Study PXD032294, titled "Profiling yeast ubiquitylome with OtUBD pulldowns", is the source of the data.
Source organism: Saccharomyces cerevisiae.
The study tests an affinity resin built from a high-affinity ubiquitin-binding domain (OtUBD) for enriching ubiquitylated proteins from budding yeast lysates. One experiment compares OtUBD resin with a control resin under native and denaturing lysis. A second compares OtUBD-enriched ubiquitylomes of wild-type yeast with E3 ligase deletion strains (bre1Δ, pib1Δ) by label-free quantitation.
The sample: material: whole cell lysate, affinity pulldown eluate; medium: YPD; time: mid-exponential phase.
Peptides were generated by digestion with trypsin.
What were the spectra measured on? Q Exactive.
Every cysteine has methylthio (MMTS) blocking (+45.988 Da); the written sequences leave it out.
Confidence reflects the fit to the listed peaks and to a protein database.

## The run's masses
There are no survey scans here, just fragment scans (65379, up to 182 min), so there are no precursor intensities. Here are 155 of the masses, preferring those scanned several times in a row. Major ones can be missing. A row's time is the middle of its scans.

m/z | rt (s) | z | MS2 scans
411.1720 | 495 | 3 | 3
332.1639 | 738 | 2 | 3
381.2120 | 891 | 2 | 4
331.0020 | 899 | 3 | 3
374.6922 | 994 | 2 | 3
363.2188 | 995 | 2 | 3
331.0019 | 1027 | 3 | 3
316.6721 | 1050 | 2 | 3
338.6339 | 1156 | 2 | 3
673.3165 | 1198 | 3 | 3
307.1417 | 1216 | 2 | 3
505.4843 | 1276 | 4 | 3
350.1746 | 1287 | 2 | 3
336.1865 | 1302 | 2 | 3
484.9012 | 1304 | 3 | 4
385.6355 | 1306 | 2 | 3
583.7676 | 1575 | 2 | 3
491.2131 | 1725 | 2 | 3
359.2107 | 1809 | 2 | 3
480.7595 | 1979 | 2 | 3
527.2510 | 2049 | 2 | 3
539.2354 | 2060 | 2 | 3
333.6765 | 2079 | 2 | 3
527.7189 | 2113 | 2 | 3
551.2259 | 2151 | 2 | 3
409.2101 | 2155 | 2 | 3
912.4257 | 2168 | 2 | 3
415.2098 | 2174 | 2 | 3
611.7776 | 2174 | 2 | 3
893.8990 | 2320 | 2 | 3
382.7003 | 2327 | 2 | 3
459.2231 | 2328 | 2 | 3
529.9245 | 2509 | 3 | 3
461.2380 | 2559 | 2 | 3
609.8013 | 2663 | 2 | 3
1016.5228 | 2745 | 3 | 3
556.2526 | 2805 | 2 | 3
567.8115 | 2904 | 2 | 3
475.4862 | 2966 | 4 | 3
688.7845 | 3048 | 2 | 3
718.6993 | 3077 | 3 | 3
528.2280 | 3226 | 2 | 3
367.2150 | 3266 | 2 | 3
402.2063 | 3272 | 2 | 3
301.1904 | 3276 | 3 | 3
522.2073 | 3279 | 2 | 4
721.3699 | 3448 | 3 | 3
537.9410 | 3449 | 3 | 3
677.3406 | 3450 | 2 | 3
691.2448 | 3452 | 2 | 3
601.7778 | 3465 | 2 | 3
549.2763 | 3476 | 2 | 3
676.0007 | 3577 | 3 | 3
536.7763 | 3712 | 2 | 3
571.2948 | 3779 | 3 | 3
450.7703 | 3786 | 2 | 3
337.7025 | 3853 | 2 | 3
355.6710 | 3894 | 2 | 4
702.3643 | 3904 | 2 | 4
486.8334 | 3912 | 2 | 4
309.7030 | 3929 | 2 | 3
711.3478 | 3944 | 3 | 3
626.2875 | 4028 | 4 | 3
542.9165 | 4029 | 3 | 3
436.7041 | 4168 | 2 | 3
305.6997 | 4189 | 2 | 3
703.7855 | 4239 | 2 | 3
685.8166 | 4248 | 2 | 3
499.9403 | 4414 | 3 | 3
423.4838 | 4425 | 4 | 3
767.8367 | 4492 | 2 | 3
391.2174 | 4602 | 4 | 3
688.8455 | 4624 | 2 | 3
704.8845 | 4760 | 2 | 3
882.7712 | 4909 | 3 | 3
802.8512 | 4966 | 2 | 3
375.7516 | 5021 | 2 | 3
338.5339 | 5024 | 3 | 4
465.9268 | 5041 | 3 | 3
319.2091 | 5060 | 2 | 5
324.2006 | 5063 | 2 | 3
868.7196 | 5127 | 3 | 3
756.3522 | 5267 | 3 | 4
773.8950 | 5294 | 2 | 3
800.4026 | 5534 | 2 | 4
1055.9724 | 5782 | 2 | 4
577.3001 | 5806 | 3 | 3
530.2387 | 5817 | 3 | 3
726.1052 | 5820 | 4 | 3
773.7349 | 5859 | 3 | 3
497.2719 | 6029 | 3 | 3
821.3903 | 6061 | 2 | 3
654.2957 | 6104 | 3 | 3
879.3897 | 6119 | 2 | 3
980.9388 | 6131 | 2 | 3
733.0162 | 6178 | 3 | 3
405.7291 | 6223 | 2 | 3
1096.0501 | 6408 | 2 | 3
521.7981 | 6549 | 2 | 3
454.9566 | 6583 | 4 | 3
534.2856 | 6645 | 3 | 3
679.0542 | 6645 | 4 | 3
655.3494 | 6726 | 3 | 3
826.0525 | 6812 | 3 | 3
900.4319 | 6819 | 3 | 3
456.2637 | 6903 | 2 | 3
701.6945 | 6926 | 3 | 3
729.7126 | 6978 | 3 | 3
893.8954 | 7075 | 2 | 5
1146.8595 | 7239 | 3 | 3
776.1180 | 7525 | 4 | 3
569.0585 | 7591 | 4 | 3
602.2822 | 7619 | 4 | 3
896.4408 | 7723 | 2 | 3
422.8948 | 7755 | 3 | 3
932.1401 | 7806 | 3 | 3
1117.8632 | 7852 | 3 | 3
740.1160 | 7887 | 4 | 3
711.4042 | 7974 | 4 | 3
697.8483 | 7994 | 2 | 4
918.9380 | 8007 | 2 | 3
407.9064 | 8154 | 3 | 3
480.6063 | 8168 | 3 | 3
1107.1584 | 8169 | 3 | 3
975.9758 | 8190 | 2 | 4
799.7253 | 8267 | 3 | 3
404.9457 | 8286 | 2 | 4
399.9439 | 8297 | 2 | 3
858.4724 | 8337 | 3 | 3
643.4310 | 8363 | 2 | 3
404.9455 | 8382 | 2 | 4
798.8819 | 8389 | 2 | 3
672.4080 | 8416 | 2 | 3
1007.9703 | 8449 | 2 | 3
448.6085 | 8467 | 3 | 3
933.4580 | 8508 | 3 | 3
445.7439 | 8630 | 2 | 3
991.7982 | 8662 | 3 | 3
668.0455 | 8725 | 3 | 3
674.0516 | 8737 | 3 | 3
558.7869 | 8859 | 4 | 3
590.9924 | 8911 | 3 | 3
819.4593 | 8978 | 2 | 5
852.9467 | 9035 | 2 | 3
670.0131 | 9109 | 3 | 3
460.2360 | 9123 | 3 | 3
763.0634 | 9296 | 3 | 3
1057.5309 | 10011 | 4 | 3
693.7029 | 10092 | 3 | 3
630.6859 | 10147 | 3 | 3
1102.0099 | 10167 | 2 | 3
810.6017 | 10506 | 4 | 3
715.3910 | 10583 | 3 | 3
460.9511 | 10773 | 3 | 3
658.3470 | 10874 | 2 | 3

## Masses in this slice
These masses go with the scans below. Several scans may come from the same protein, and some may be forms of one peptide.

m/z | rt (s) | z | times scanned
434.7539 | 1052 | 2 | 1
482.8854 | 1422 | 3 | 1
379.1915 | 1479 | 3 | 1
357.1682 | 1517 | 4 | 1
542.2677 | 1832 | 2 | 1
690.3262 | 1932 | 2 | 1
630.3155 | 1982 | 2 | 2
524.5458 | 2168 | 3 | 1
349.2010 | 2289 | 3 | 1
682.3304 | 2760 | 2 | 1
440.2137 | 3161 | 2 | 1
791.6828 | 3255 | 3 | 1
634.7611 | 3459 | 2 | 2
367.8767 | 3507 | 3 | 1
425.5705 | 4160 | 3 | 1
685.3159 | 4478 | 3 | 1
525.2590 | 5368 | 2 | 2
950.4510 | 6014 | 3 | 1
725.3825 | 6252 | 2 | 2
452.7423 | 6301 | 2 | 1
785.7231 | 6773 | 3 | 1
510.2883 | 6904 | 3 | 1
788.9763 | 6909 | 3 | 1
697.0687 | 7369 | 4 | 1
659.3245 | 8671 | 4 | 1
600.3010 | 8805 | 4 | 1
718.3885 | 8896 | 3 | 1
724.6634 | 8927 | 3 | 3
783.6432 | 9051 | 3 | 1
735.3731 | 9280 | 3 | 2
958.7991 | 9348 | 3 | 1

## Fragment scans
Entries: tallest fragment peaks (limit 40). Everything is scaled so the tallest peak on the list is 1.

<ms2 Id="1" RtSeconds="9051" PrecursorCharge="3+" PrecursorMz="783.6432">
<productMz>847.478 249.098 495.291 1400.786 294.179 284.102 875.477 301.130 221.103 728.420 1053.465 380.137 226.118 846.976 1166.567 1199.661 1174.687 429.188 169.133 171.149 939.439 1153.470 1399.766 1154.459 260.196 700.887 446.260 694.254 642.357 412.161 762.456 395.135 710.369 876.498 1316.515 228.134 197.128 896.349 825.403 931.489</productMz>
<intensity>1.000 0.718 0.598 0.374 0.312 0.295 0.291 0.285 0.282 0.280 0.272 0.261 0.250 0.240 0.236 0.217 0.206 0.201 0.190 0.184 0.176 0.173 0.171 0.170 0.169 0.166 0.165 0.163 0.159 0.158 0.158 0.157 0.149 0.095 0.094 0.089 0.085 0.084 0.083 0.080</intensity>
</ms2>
First choice: [Gln->pyro-Glu]-QHMANEMAHYAADCWDGELK
Match probability: 0.90
Protein: Glycine--tRNA ligase 1, mitochondrial (GRS1, P38088)
Assigned peaks:
a2	221.103
b2	249.098
y2	260.196
b3	380.137
y4	446.260
b6	694.254
b8	896.349
y10	1153.470
y11	1316.515
Apparently also in the isolation window: WNQPQPPVPEPIAHLFPPGPK/3 at m/z 782.75, with b2 301.130, b3 429.188, y5 495.291, y6 642.357, y13 1399.766

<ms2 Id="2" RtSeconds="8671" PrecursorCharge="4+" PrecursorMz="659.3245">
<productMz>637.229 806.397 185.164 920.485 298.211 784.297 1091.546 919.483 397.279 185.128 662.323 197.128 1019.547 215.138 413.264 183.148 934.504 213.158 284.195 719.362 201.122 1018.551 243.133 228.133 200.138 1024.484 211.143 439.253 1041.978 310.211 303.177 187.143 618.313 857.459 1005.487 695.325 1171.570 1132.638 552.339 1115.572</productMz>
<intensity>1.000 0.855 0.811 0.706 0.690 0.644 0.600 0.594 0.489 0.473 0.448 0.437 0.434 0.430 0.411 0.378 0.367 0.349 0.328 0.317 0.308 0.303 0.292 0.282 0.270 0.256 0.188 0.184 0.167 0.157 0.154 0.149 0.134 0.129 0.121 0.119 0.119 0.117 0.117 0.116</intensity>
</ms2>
First choice: LPVLEPPEQDKTIDFKFPECDK
Match probability: 0.60
Protein: Protein GCN20 (GCN20, P43535), if the peptide is right
Assigned peaks:
a2	183.148
b2	211.143
b3	310.211
b5	552.339
y5	637.229
y6	784.297
y17++	1041.978

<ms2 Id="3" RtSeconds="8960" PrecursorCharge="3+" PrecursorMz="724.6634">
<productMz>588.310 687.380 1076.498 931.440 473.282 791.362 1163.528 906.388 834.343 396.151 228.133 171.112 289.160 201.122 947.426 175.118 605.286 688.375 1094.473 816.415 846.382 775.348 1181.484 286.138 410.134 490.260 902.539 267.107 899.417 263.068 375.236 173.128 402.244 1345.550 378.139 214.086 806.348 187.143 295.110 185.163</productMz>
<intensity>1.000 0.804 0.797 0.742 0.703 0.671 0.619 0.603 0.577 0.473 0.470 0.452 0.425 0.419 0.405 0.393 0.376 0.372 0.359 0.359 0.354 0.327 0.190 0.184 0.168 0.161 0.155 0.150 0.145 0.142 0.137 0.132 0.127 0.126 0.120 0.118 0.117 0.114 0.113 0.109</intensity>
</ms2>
First choice: AVGIDLGTTYSCVAHFSNDR
Match probability: 0.90
Protein: Heat shock protein SSA2 (SSA2, P10592) (or a close relative)
Assigned peaks:
b2	171.112
y1	175.118
b3	228.133
y6	775.348
y7	846.382
y10	1181.484

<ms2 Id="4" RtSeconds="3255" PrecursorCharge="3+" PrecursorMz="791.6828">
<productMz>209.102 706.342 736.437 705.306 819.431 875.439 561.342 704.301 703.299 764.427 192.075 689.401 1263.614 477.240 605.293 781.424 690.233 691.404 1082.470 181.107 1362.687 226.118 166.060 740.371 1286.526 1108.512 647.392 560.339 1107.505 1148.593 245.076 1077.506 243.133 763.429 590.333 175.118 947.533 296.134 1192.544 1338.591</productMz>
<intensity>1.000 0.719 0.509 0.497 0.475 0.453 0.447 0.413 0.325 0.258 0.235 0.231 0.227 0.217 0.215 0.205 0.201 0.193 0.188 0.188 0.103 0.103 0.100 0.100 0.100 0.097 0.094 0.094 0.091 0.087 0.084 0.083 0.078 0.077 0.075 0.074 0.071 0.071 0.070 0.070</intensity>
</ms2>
First choice: AHSCNNSSYVDSNKITQGSGTR picked at isotope +1
Match probability: 0.99
Protein: Non-classical export protein 2 (NCE102, Q12207)
Assigned peaks:
y1	175.118
a2	181.107
b2	209.102
b3	296.134
y5	477.240
y6	605.293
y7	706.342
y8	819.431
y9	947.533
y20++	1082.470
y11	1148.593
y12	1263.614
y13	1362.687

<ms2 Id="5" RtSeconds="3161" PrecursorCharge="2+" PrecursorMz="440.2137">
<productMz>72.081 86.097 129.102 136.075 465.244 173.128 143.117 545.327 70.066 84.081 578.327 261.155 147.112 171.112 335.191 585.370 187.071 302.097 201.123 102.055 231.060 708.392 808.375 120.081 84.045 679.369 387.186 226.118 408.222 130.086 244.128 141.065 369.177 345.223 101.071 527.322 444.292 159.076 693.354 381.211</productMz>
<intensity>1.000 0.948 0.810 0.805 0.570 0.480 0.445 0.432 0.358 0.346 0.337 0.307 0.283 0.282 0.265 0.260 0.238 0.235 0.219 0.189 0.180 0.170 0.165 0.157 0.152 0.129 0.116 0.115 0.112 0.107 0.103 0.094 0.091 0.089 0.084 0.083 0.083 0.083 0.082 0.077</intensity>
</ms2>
First choice: AN[Deamidated]DIGFNK
Match probability: 0.99
Protein: Small ribosomal subunit protein uS14A (RPS29A, P41057)
Assigned peaks:
imm K-NH3	84.081
imm L/I	86.097
imm F	120.081
y1-H2O	129.102
y1-NH3	130.086
y1	147.112
a2	159.076
b2	187.071
y2-NH3	244.128
y2	261.155
b3	302.097
y3	408.222
y4	465.244
y5	578.327
y6	693.354
y7	808.375

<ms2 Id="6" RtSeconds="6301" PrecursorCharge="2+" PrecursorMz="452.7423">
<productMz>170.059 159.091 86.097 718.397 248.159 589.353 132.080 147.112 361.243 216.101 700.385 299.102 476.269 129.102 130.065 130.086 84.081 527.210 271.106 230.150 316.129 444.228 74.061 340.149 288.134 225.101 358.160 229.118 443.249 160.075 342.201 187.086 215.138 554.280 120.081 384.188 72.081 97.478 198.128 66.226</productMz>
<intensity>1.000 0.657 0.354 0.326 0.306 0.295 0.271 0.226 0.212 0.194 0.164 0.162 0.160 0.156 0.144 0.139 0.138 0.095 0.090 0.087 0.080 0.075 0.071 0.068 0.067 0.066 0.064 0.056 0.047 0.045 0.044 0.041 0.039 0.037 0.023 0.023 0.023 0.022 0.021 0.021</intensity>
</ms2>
First choice: WEIDLTK
Match probability: 0.99
Protein: Glycine--tRNA ligase 1, mitochondrial (GRS1, P38088)
Assigned peaks:
imm T	74.061
imm K-NH3	84.081
imm L/I	86.097
y1-H2O	129.102
y1-NH3	130.086
y1	147.112
imm W	159.091
int(LT)	215.138
int(ID)	229.118
y2-H2O	230.150
y2	248.159
a2	288.134
b2	316.129
int(EID-H2O)	340.149
int(IDL)	342.201
int(EID)	358.160
y3	361.243
int(IDLT)	443.249
parent-NH3++	444.228
y4	476.269
y5	589.353
y6-H2O	700.385
y6	718.397

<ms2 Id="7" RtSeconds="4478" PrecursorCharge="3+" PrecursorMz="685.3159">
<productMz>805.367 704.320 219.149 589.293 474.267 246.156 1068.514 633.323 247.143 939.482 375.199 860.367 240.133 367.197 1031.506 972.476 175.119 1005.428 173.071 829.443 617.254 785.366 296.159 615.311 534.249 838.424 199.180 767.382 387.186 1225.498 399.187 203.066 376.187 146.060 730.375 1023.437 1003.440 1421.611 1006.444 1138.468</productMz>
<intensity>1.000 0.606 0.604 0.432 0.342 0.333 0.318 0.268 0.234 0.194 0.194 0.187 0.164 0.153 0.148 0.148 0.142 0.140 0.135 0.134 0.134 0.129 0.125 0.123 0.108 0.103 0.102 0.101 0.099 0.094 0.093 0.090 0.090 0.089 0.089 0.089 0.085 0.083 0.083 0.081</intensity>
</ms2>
First choice: unassigned

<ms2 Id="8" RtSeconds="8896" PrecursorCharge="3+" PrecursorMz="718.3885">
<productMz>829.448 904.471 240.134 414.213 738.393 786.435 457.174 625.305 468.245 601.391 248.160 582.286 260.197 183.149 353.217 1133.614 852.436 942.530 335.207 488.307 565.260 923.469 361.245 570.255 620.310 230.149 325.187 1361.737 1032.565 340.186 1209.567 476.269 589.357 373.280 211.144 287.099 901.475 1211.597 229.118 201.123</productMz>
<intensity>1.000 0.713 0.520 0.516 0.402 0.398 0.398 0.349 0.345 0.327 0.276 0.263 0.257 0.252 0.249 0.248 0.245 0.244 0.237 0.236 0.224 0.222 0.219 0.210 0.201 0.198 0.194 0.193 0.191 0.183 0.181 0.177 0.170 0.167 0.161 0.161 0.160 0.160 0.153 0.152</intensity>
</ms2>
Against scan 6, this peptide measures about 1248.67 Da heavier. Recurring here: scan 6's y2, y3, y4 and y5.
First choice: [Gln->pyro-Glu]-QKLDNPIEVTKWEIDLTK
Match probability: 0.99
Protein: Glycine--tRNA ligase 1, mitochondrial (GRS1, P38088)
Assigned peaks:
int(PI-CO)	183.149
int(VT)	201.123
int(PI)	211.144
int(LD)	229.118
y2-H2O	230.149
b2	240.134
y2	248.160
int(NPI)	325.187
b3-H2O	335.207
int(PIE)	340.186
b3	353.217
y3	361.245
b4	468.245
y4	476.269
b5-NH3	565.260
b5	582.286
y5	589.357
y13++	786.435
y7	904.471
y8	1032.565
y9	1133.614
y11	1361.737

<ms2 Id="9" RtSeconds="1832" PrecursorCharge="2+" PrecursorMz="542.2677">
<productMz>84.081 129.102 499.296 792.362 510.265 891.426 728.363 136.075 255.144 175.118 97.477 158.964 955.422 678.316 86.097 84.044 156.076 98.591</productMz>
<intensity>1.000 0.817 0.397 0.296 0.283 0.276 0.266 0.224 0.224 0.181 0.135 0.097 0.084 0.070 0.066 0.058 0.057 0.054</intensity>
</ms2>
First choice: KYNNLM[Oxidation]ER
Match probability: 0.99
Protein: Vacuolar transporter chaperone complex subunit 2 (VTC2, P43585)
Assigned peaks:
imm E-H2O	84.044
imm K-NH3	84.081
imm L/I	86.097
imm Y	136.075
y1	175.118
parent-CH4SO++	510.265
y5	678.316
y6	792.362
y7-CH4SO	891.426
y7	955.422

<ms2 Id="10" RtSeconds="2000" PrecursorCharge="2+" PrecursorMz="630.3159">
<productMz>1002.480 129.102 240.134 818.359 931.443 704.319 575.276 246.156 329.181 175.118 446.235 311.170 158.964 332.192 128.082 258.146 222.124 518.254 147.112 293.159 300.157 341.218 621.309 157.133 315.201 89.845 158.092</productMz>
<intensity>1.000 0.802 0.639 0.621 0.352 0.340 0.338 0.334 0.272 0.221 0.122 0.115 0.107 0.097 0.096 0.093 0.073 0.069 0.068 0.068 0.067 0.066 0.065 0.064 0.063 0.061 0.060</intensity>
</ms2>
First choice: EKALNEEAEAR
Match probability: 0.99
Protein: Large ribosomal subunit protein eL19A (RPL19A, P0CX82)
Assigned peaks:
y1-NH3	158.092
y1	175.118
b2-H2O	240.134
y2	246.156
b2	258.146
b3-H2O	311.170
b3	329.181
y4	446.235
y5	575.276
parent-H2O++	621.309
y6	704.319
y7	818.359
y8	931.443
y9	1002.480

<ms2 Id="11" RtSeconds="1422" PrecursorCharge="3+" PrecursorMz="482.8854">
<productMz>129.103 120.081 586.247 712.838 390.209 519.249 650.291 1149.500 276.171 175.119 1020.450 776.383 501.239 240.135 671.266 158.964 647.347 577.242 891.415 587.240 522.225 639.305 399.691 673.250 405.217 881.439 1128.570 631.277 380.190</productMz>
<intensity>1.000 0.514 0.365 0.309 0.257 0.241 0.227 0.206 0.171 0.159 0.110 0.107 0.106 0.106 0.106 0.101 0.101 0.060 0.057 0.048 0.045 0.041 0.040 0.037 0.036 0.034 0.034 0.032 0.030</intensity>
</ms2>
First choice: FKEEDEKESQR with a sodium ion in place of a proton (+21.982 Da) (unlocalised)
Match probability: 0.90
Protein: Heat shock protein SSA2 (SSA2, P10592) (or a close relative)
Assigned peaks:
imm F	120.081
y1	175.119
b2	276.171
y6-NH3++	380.190
y3	390.209
y4-H2O	501.239
y4	519.249
y9-H2O++	577.242
y9++	586.247
y5	647.347
y10++	650.291
b5	671.266
y6	776.383
y7	891.415
y8	1020.450

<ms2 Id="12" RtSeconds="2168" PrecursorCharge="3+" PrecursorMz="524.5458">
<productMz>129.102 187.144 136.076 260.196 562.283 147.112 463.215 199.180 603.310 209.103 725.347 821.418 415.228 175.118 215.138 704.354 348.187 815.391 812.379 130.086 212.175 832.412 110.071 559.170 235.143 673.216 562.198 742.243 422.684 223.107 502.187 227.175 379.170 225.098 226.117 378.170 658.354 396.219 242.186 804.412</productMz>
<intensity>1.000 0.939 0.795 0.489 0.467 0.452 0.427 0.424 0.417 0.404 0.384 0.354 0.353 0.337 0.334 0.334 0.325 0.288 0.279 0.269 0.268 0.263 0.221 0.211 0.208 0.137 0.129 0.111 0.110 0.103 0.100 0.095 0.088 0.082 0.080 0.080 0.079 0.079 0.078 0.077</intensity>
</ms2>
First choice: AHSCNNSSYVDSNK
Match probability: 0.99
Protein: Non-classical export protein 2 (NCE102, Q12207)
Assigned peaks:
imm H	110.071
y1-H2O	129.102
y1-NH3	130.086
imm Y	136.076
y1	147.112
b2	209.103
y4-H2O++	223.107
y3	348.187
y4	463.215
b5	559.170
y5	562.283
b6	673.216
y6	725.347
b7-H2O	742.243
y7	812.379

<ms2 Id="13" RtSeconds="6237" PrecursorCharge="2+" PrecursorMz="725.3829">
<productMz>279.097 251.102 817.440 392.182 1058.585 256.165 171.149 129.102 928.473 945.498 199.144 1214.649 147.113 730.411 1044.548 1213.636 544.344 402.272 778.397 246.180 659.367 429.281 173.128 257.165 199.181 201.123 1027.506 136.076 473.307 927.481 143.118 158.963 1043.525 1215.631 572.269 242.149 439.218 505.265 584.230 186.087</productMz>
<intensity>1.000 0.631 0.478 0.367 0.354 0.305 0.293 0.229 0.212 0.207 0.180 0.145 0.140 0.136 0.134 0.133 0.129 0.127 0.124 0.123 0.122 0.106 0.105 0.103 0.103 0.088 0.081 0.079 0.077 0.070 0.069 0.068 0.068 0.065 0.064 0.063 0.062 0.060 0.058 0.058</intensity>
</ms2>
First choice: DYILQSADAAGVVK
Match probability: 0.99
Protein: Protein GCN20 (GCN20, P43535)
Assigned peaks:
y1-H2O	129.102
imm Y	136.076
y1	147.113
int(VV-CO)	171.149
int(VV)	199.144
int(LQ)	242.149
y2	246.180
a2	251.102
int(GVV)	256.165
b2	279.097
b3	392.182
y4	402.272
y5	473.307
b4	505.265
y6	544.344
y7	659.367
y8	730.411
y9	817.440
y10-H2O	927.481
y10-NH3	928.473
y10	945.498
y11	1058.585

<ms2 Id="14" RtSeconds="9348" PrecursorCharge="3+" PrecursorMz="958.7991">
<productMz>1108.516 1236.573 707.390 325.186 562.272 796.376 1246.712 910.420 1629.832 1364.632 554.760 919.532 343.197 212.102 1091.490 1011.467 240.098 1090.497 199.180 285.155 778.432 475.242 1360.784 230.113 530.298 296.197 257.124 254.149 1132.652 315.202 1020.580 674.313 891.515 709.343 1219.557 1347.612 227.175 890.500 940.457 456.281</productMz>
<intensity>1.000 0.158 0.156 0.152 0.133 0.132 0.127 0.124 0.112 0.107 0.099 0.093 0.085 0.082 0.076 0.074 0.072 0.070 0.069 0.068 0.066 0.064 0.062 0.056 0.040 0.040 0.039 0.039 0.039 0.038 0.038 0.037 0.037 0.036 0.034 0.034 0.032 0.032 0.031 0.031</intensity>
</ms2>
First choice: AASILYGLGFSTEAQQQPTNSFSGGWR picked at isotope +1
Match probability: 0.90
Protein: Protein GCN20 (GCN20, P43535)
Assigned peaks:
int(IL-CO)	199.180
b3-H2O	212.102
int(IL)	227.175
b3	230.113
int(QQ)	257.124
a4	315.202
b4-H2O	325.186
b4	343.197
b5	456.281
y4	475.242
y10++	554.760
y5	562.272
y12-NH3++	674.313
y6	709.343
y7	796.376
y8	910.420
y9	1011.467
y10-H2O	1090.497
y10-NH3	1091.490
y10	1108.516
y11-NH3	1219.557
y11	1236.573
y12-NH3	1347.612
y12	1364.632

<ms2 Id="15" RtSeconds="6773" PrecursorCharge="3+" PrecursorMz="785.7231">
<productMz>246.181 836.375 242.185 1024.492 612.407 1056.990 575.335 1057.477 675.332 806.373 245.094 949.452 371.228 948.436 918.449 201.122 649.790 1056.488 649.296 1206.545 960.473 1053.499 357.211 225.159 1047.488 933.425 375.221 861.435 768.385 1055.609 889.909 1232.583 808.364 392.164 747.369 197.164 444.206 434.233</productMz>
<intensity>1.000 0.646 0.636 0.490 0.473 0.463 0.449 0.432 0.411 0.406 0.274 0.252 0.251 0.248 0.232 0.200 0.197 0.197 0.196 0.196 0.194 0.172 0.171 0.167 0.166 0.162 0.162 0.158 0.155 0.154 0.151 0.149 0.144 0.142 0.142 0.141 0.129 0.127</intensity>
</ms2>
First choice: LKEM[Oxidation]DVLRQEFEEDSLEVK picked at isotope +2
Match probability: 0.90
Protein: Protein GCN20 (GCN20, P43535)
Assigned peaks:
int(SL)	201.122
b2-NH3	225.159
b2	242.185
y2	246.181
y3-H2O	357.211
b3	371.228
y3	375.221
y5	575.335
b14++	889.909
y15++	918.449
b15++	933.425
y8	948.436
y17-CH4SO++	1024.492
y17-H2O++	1047.488
y17++	1056.488
y17++ 13C	1056.990
y10-H2O	1206.545

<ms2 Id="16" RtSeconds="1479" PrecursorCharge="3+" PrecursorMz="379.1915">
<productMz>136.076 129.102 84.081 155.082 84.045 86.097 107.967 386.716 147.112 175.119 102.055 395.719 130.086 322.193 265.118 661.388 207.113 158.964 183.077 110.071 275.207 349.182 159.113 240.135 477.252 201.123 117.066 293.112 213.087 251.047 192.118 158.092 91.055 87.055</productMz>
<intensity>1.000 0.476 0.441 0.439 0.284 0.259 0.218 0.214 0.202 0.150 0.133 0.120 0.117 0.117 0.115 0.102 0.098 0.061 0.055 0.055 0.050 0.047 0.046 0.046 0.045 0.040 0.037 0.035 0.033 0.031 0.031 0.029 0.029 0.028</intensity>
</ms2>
First choice: [Gln->pyro-Glu]-QAYEEEKKK
Match probability: 0.98
Protein: Vacuolar transporter chaperone complex subunit 2 (VTC2, P43585)
Assigned peaks:
a1	84.045
imm K-NH3	84.081
imm E	102.055
y1-H2O	129.102
y1-NH3	130.086
imm Y	136.076
y1	147.112
a2	155.082
b2	183.077
int(YE-CO)	265.118
y2	275.207
int(YE)	293.112
y5-H2O++	322.193
y6-H2O++	386.716
y6++	395.719
y7++	477.252
y5	661.388

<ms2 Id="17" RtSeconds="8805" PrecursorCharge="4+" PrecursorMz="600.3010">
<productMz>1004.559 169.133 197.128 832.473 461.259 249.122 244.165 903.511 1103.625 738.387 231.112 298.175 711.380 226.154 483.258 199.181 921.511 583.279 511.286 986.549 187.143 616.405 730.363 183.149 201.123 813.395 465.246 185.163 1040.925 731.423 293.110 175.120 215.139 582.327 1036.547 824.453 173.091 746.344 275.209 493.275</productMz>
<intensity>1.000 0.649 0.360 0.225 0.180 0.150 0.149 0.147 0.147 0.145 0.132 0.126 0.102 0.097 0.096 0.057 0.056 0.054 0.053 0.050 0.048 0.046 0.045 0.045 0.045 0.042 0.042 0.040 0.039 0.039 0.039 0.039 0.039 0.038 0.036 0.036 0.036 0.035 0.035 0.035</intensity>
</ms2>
First choice: EFLM[Oxidation]AEIEHFVDPLDKSHPK
Match probability: 0.90
Protein: Glycine--tRNA ligase 1, mitochondrial (GRS1, P38088)
Assigned peaks:
y2-H2O	226.154
y2	244.165
a2	249.122
y8++	461.259
y6	711.380
y7	824.453
y8-H2O	903.511
y8	921.511
y9	1036.547

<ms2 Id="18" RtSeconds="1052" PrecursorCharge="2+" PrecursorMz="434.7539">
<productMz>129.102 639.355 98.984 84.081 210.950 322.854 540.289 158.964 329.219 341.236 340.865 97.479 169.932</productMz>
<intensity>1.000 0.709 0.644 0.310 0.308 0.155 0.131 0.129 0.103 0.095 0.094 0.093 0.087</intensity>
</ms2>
First choice: TKVEHVR
Match probability: 0.90
Protein: Glycine--tRNA ligase 1, mitochondrial (GRS1, P38088)
Assigned peaks:
imm K-NH3	84.081
b3	329.219
y4	540.289
y5	639.355

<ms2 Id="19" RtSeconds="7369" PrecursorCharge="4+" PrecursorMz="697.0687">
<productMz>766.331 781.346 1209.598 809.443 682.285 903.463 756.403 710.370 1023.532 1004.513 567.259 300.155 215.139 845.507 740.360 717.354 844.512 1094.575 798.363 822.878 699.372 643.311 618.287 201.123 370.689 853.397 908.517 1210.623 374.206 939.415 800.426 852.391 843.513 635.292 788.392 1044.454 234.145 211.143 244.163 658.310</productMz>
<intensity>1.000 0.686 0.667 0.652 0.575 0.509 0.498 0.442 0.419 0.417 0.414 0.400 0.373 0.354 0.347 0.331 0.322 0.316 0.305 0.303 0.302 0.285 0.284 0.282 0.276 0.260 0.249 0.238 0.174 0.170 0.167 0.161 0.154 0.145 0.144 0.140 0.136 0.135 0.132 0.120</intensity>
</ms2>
First choice: IGYFTQHHVDSMDLTTSAVDWM[Oxidation]SK
Match probability: 0.90
Protein: Protein GCN20 (GCN20, P43535)
Assigned peaks:
y2	234.145
y4	567.259
y5-CH4SO	618.287
b11++	643.311
y5	682.285
y6-CH4SO	717.354
b13++	766.331
y6	781.346
y7-CH4SO	788.392
b14++	822.878
y7	852.391
y8	939.415

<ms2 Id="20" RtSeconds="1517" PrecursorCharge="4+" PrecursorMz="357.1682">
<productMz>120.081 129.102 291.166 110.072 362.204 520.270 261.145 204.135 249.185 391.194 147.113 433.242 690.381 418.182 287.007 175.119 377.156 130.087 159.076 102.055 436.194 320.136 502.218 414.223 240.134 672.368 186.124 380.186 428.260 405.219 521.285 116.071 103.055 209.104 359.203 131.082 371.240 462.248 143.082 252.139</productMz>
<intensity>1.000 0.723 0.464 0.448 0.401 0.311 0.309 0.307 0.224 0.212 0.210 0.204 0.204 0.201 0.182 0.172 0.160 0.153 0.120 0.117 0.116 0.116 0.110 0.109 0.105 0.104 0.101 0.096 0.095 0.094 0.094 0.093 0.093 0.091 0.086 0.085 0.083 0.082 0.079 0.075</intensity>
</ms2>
First choice: no confident match

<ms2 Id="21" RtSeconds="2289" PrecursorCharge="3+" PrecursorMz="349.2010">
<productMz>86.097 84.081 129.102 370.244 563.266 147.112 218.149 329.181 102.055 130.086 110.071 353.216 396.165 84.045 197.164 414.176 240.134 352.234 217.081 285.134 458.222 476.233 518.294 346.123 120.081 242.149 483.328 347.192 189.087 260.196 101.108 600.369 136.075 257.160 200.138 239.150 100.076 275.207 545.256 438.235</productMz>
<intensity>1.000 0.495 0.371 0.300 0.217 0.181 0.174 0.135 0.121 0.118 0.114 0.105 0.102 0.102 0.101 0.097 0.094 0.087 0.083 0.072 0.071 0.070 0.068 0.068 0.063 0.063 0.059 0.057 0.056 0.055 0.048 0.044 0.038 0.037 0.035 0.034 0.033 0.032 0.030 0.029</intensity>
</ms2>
First choice: KQLLSEEAK
Match probability: 0.99
Protein: Protein GCN20 (GCN20, P43535)
Assigned peaks:
imm E-H2O	84.045
imm K-NH3	84.081
imm L/I	86.097
a1	101.108
imm E	102.055
b2-H2O++	120.081
y1-H2O	129.102
y1-NH3	130.086
y1	147.112
int(SE-CO)	189.087
y2-H2O	200.138
int(SE)	217.081
y2	218.149
b2-H2O	239.150
b2-NH3	240.134
int(QL)	242.149
b2	257.160
y3-H2O	329.181
int(SEE)	346.123
y3	347.192
b3-H2O	352.234
b3-NH3	353.216
b3	370.244
y4-H2O	458.222
y4	476.233
b4	483.328
y5-H2O	545.256
y5	563.266

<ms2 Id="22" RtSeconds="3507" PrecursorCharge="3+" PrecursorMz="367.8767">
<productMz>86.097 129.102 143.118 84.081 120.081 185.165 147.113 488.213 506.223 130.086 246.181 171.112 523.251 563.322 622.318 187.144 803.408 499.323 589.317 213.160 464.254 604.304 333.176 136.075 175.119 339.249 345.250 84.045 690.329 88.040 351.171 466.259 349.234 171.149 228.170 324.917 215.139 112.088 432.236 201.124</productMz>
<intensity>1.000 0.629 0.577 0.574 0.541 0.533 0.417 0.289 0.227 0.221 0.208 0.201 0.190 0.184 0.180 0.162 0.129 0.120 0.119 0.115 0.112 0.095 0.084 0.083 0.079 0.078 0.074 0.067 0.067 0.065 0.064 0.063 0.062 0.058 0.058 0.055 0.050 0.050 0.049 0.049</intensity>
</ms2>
First choice: AVKLDDDVVK
Match probability: 0.99
Protein: Glycine--tRNA ligase 1, mitochondrial (GRS1, P38088)
Assigned peaks:
imm K-NH3	84.081
imm L/I	86.097
imm D	88.040
y1-H2O	129.102
y1-NH3	130.086
a2	143.118
y1	147.113
b2	171.112
y2-H2O	228.170
y2	246.181
y3	345.250
y8++	466.259
y6	690.329
y7	803.408

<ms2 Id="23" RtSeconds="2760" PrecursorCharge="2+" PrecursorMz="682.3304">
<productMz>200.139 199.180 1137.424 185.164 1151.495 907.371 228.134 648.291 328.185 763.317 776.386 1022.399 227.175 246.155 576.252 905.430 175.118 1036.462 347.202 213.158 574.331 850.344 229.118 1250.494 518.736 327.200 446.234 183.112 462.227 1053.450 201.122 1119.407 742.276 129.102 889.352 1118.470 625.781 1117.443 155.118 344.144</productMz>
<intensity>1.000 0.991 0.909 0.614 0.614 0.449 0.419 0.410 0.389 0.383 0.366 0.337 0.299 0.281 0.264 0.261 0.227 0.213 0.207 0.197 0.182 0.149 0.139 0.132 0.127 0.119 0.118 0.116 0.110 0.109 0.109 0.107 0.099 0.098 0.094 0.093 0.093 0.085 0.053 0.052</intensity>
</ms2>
First choice: LVDMESDKAEAR
Match probability: 0.99
Protein: Protein GCN20 (GCN20, P43535)
Assigned peaks:
y1	175.118
a2	185.164
b2	213.158
y2	246.155
b3	328.185
y4	446.234
y9++	518.736
y5	574.331
y10++	576.252
y11++	625.781
y7	776.386
y8	905.430
y9	1036.462
y10	1151.495

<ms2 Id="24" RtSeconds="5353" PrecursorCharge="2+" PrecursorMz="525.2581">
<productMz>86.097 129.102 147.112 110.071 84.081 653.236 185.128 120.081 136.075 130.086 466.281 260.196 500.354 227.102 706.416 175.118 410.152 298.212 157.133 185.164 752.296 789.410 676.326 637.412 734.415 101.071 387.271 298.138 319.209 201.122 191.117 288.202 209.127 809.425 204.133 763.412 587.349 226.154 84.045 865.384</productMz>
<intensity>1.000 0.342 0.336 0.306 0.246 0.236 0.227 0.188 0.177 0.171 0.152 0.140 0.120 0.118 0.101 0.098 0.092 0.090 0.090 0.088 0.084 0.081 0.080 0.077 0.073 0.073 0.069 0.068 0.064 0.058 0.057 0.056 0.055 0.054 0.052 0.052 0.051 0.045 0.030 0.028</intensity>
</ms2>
First choice: IALVGAN[Deamidated]GCGK
Match probability: 0.95
Protein: Protein GCN20 (GCN20, P43535)
Assigned peaks:
imm K-NH3	84.081
imm L/I	86.097
y1-H2O	129.102
y1-NH3	130.086
y1	147.112
a2	157.133
b2	185.128
y2	204.133
b3	298.212
y4	410.152
y7	653.236
y9	865.384

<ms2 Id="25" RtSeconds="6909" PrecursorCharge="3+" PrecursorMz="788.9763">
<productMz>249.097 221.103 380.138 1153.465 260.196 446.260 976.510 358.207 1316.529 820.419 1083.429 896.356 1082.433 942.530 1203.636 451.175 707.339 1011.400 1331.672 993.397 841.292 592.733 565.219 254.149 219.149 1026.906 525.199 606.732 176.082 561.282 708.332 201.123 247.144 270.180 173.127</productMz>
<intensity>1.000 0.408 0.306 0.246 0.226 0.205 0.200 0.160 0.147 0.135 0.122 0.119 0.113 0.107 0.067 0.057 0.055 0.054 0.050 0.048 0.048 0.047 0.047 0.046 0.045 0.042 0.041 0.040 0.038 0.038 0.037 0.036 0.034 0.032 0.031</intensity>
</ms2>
Against scan 1, the neutral mass is about 16.00 Da heavier. Recurring here: that scan's b2, b3, y2, y4, y10 and y11.
First choice: [Gln->pyro-Glu]-QHMANEM[Oxidation]AHYAADCWDGELK
Match probability: 0.99
Protein: Glycine--tRNA ligase 1, mitochondrial (GRS1, P38088)
Assigned peaks:
a2	221.103
b2	249.097
y2	260.196
b3	380.138
y4	446.260
b4	451.175
b9++	525.199
y5	561.282
b5	565.219
b10++	606.732
b7	841.292
y7	896.356
y17++	993.397
y8	1011.400
y9	1082.433
y9 13C	1083.429
y10	1153.465
y11	1316.529

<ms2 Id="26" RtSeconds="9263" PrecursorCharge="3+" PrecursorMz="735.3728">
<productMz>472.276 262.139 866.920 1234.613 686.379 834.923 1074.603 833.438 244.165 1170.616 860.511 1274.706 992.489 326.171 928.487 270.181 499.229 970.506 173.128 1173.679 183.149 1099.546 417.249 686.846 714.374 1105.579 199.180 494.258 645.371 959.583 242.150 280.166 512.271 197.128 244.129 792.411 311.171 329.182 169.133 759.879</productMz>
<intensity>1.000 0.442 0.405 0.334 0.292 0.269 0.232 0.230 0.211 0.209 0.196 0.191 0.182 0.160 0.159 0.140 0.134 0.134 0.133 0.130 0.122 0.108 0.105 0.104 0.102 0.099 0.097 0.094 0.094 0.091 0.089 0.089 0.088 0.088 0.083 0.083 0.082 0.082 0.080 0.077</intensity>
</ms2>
First choice: VREFLM[Oxidation]AEIEHFVDPLDK
Match probability: 0.99
Protein: Glycine--tRNA ligase 1, mitochondrial (GRS1, P38088)
Assigned peaks:
y2-H2O	244.129
y2	262.139
int(DPL)	326.171
y4	472.276
int(HFVD)	499.229
b5	645.371
y6	686.379
b12++	759.879
b6	792.411
y7	833.438
b14++	866.920
b8-CH4SO	928.487
y8	970.506
b8	992.489
y9	1099.546
b9	1105.579
b10-CH4SO	1170.616
b10	1234.613

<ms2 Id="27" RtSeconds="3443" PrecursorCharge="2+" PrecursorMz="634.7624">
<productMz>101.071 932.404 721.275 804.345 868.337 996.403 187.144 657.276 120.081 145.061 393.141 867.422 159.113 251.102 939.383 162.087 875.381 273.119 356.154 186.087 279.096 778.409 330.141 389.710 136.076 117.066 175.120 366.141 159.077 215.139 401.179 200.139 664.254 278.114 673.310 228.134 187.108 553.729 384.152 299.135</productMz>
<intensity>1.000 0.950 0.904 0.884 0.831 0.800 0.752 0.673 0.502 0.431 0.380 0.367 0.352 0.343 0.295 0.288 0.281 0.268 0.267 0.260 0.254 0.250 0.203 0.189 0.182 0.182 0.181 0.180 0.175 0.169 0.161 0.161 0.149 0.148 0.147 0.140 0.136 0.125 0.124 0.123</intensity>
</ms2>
First choice: TGNAMDTSNSDR
Match probability: 0.90
Protein: Transcription factor CSR2 (CSR2, Q12734)
Assigned peaks:
b2	159.077
y1	175.120
b3	273.119
y9	996.403

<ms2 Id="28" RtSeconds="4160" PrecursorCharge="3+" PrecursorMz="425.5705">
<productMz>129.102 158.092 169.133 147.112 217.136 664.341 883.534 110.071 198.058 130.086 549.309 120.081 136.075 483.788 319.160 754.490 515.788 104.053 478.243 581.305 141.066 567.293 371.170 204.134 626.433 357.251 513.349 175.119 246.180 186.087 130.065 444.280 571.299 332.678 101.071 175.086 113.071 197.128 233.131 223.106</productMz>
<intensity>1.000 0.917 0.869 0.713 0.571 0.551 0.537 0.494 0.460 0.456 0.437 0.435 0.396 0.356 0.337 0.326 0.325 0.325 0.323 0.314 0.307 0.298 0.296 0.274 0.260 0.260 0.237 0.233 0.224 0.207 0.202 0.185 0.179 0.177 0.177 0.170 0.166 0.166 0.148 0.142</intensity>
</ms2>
First choice: IMM[Oxidation]EQLRPLK
Match probability: 0.98
Protein: Protein GCN20 (GCN20, P43535)
Assigned peaks:
imm Q	101.071
imm M	104.053
y1-H2O	129.102
y1-NH3	130.086
y1	147.112
a2	217.136
y3	357.251
y8-CH4SO++	483.788
y4	513.349
y8++	515.788
y9-CH4SO++	549.309
y9++	581.305
y5	626.433
y6	754.490
y7	883.534

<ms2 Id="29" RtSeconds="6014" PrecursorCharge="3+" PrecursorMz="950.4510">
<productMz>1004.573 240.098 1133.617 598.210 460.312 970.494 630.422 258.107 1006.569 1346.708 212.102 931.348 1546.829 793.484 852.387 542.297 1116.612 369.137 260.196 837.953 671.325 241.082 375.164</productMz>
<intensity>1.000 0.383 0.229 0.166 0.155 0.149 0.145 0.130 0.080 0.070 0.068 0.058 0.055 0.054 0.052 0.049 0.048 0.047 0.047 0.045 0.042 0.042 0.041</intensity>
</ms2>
First choice: EQENDEETAEKAENVEPNYGITVIK
Match probability: 0.90
Protein: ARF guanine-nucleotide exchange factor 1 (GEA1, P47102)
Assigned peaks:
int(PN)	212.102
b2-H2O	240.098
b2-NH3	241.082
b2	258.107
y2	260.196
b3-H2O	369.137
int(PNY)	375.164
y4	460.312
b5-H2O	598.210
y6	630.422
y7	793.484
y15++	837.953
y9	1004.573
y10	1133.617

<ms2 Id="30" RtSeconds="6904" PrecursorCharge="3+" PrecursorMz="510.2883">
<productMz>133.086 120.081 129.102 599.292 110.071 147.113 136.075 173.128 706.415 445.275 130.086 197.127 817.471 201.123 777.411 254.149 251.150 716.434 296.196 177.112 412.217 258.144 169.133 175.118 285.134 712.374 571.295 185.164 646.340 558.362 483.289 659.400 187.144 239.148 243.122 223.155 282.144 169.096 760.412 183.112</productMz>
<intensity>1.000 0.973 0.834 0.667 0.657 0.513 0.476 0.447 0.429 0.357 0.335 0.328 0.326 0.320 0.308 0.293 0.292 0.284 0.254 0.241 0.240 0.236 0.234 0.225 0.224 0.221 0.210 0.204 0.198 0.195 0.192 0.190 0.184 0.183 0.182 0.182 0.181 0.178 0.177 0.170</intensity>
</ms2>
First choice: HLGSFGITGTLGLQK
Match probability: 0.99
Protein: Protein GCN20 (GCN20, P43535)
Assigned peaks:
imm H	110.071
imm F	120.081
y1-H2O	129.102
y1-NH3	130.086
y1	147.113
a2	223.155
b2	251.150
y2-NH3	258.144
y4	445.275
y5	558.362
b12++	571.295
b6	599.292
y6	659.400
b7	712.374
y7	716.434
y8	817.471

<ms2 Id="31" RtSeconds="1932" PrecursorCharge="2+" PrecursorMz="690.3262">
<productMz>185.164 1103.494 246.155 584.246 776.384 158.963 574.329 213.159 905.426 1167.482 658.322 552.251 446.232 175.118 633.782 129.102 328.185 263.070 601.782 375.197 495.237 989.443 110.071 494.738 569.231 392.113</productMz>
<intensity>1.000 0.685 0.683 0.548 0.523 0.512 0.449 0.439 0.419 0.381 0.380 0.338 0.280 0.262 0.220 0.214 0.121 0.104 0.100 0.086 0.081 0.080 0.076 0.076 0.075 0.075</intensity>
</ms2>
Relative to scan 23, the neutral mass is about 15.99 Da heavier. The peaks in common include that scan's b2, b3, y1, y2, y4, y5, y7 and y8. Shifted by that mass, divided by the ion's charge: that scan's y10 to 1167.482, y10++ to 584.246, y11++ to 633.782.
First choice: LVDM[Oxidation]ESDKAEAR
Match probability: 0.99
Protein: Protein GCN20 (GCN20, P43535)
Assigned peaks:
y1	175.118
a2	185.164
b2	213.159
y2	246.155
int(DM[Oxidation])	263.070
b3	328.185
y3	375.197
int(DM[Oxidation]E)	392.113
y4	446.232
y10-CH4SO++	552.251
y5	574.329
y10++	584.246
y11-CH4SO++	601.782
y11++	633.782
parent-CH4SO++	658.322
y7	776.384
y8	905.426
y10-CH4SO	1103.494
y10	1167.482

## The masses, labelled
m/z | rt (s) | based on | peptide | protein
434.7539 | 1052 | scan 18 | TKVEHVR | GRS1
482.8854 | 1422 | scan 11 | FKEEDEKESQR with a sodium ion in place of a proton (+21.982 Da); the site is not settled | SSA2 (or a close relative)
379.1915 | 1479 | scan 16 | [Gln->pyro-Glu]-QAYEEEKKK | VTC2
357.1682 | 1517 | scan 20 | not assigned | -
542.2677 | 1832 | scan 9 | KYNNLM[Oxidation]ER | VTC2
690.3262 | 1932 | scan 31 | LVDM[Oxidation]ESDKAEAR | GCN20
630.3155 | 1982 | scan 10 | EKALNEEAEAR | RPL19A
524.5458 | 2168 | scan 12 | AHSCNNSSYVDSNK | NCE102
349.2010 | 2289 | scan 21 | KQLLSEEAK | GCN20
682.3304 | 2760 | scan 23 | LVDMESDKAEAR | GCN20
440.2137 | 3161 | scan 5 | AN[Deamidated]DIGFNK | RPS29A
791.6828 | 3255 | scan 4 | AHSCNNSSYVDSNKITQGSGTR picked at isotope +1 | NCE102
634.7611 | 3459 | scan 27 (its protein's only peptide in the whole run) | TGNAMDTSNSDR | CSR2 (rests on one peptide)
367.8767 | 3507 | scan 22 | AVKLDDDVVK | GRS1
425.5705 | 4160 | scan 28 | IMM[Oxidation]EQLRPLK | GCN20
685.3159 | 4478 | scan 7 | not assigned | -
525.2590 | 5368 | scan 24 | IALVGAN[Deamidated]GCGK | GCN20
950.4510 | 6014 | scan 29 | EQENDEETAEKAENVEPNYGITVIK | GEA1
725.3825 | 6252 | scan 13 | DYILQSADAAGVVK | GCN20
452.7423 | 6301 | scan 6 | WEIDLTK | GRS1
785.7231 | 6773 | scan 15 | LKEM[Oxidation]DVLRQEFEEDSLEVK picked at isotope +2 | GCN20
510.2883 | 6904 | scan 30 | HLGSFGITGTLGLQK | GCN20
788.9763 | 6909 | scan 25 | [Gln->pyro-Glu]-QHMANEM[Oxidation]AHYAADCWDGELK | GRS1
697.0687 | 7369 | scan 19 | IGYFTQHHVDSMDLTTSAVDWM[Oxidation]SK | GCN20
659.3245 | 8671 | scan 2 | LPVLEPPEQDKTIDFKFPECDK (uncertain) | GCN20, if the peptide is right
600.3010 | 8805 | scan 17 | EFLM[Oxidation]AEIEHFVDPLDKSHPK | GRS1
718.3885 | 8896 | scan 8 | [Gln->pyro-Glu]-QKLDNPIEVTKWEIDLTK | GRS1
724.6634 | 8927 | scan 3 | AVGIDLGTTYSCVAHFSNDR | SSA2 (or a close relative)
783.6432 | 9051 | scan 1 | [Gln->pyro-Glu]-QHMANEMAHYAADCWDGELK | GRS1
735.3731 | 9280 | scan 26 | VREFLM[Oxidation]AEIEHFVDPLDK | GRS1
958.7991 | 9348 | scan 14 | AASILYGLGFSTEAQQQPTNSFSGGWR picked at isotope +1 | GCN20

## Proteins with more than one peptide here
- Scans 1, 6, 8, 17, 18, 22, 25 and 26: 7 peptides of Glycine--tRNA ligase 1, mitochondrial (GRS1, P38088). These scans cover residues 180-189, 295-316, 384-403, 437-454 and 517-523 of its 690 residues.
- Scans 3 and 11: 2 peptides of Heat shock protein SSA2 (SSA2, P10592). These scans cover residues 4-23 and 522-532 of its 639 residues. Each could also come from a close relative.
- Scans 4 and 12: 2 peptides of Non-classical export protein 2 (NCE102, Q12207). These scans cover residues 95-116 of its 173 residues.
- Scans 9 and 16: 2 peptides of Vacuolar transporter chaperone complex subunit 2 (VTC2, P43585). These scans cover residues 71-78 and 557-565 of its 828 residues.
- Scans 13, 14, 15, 19, 21, 23, 24, 28, 30 and 31: 9 peptides of Protein GCN20 (GCN20, P43535). These scans cover residues 284-292, 297-315, 335-373, 561-571, 577-586, 597-620, 633-647 and 737-750 of its 752 residues. Scan 2 may belong here too.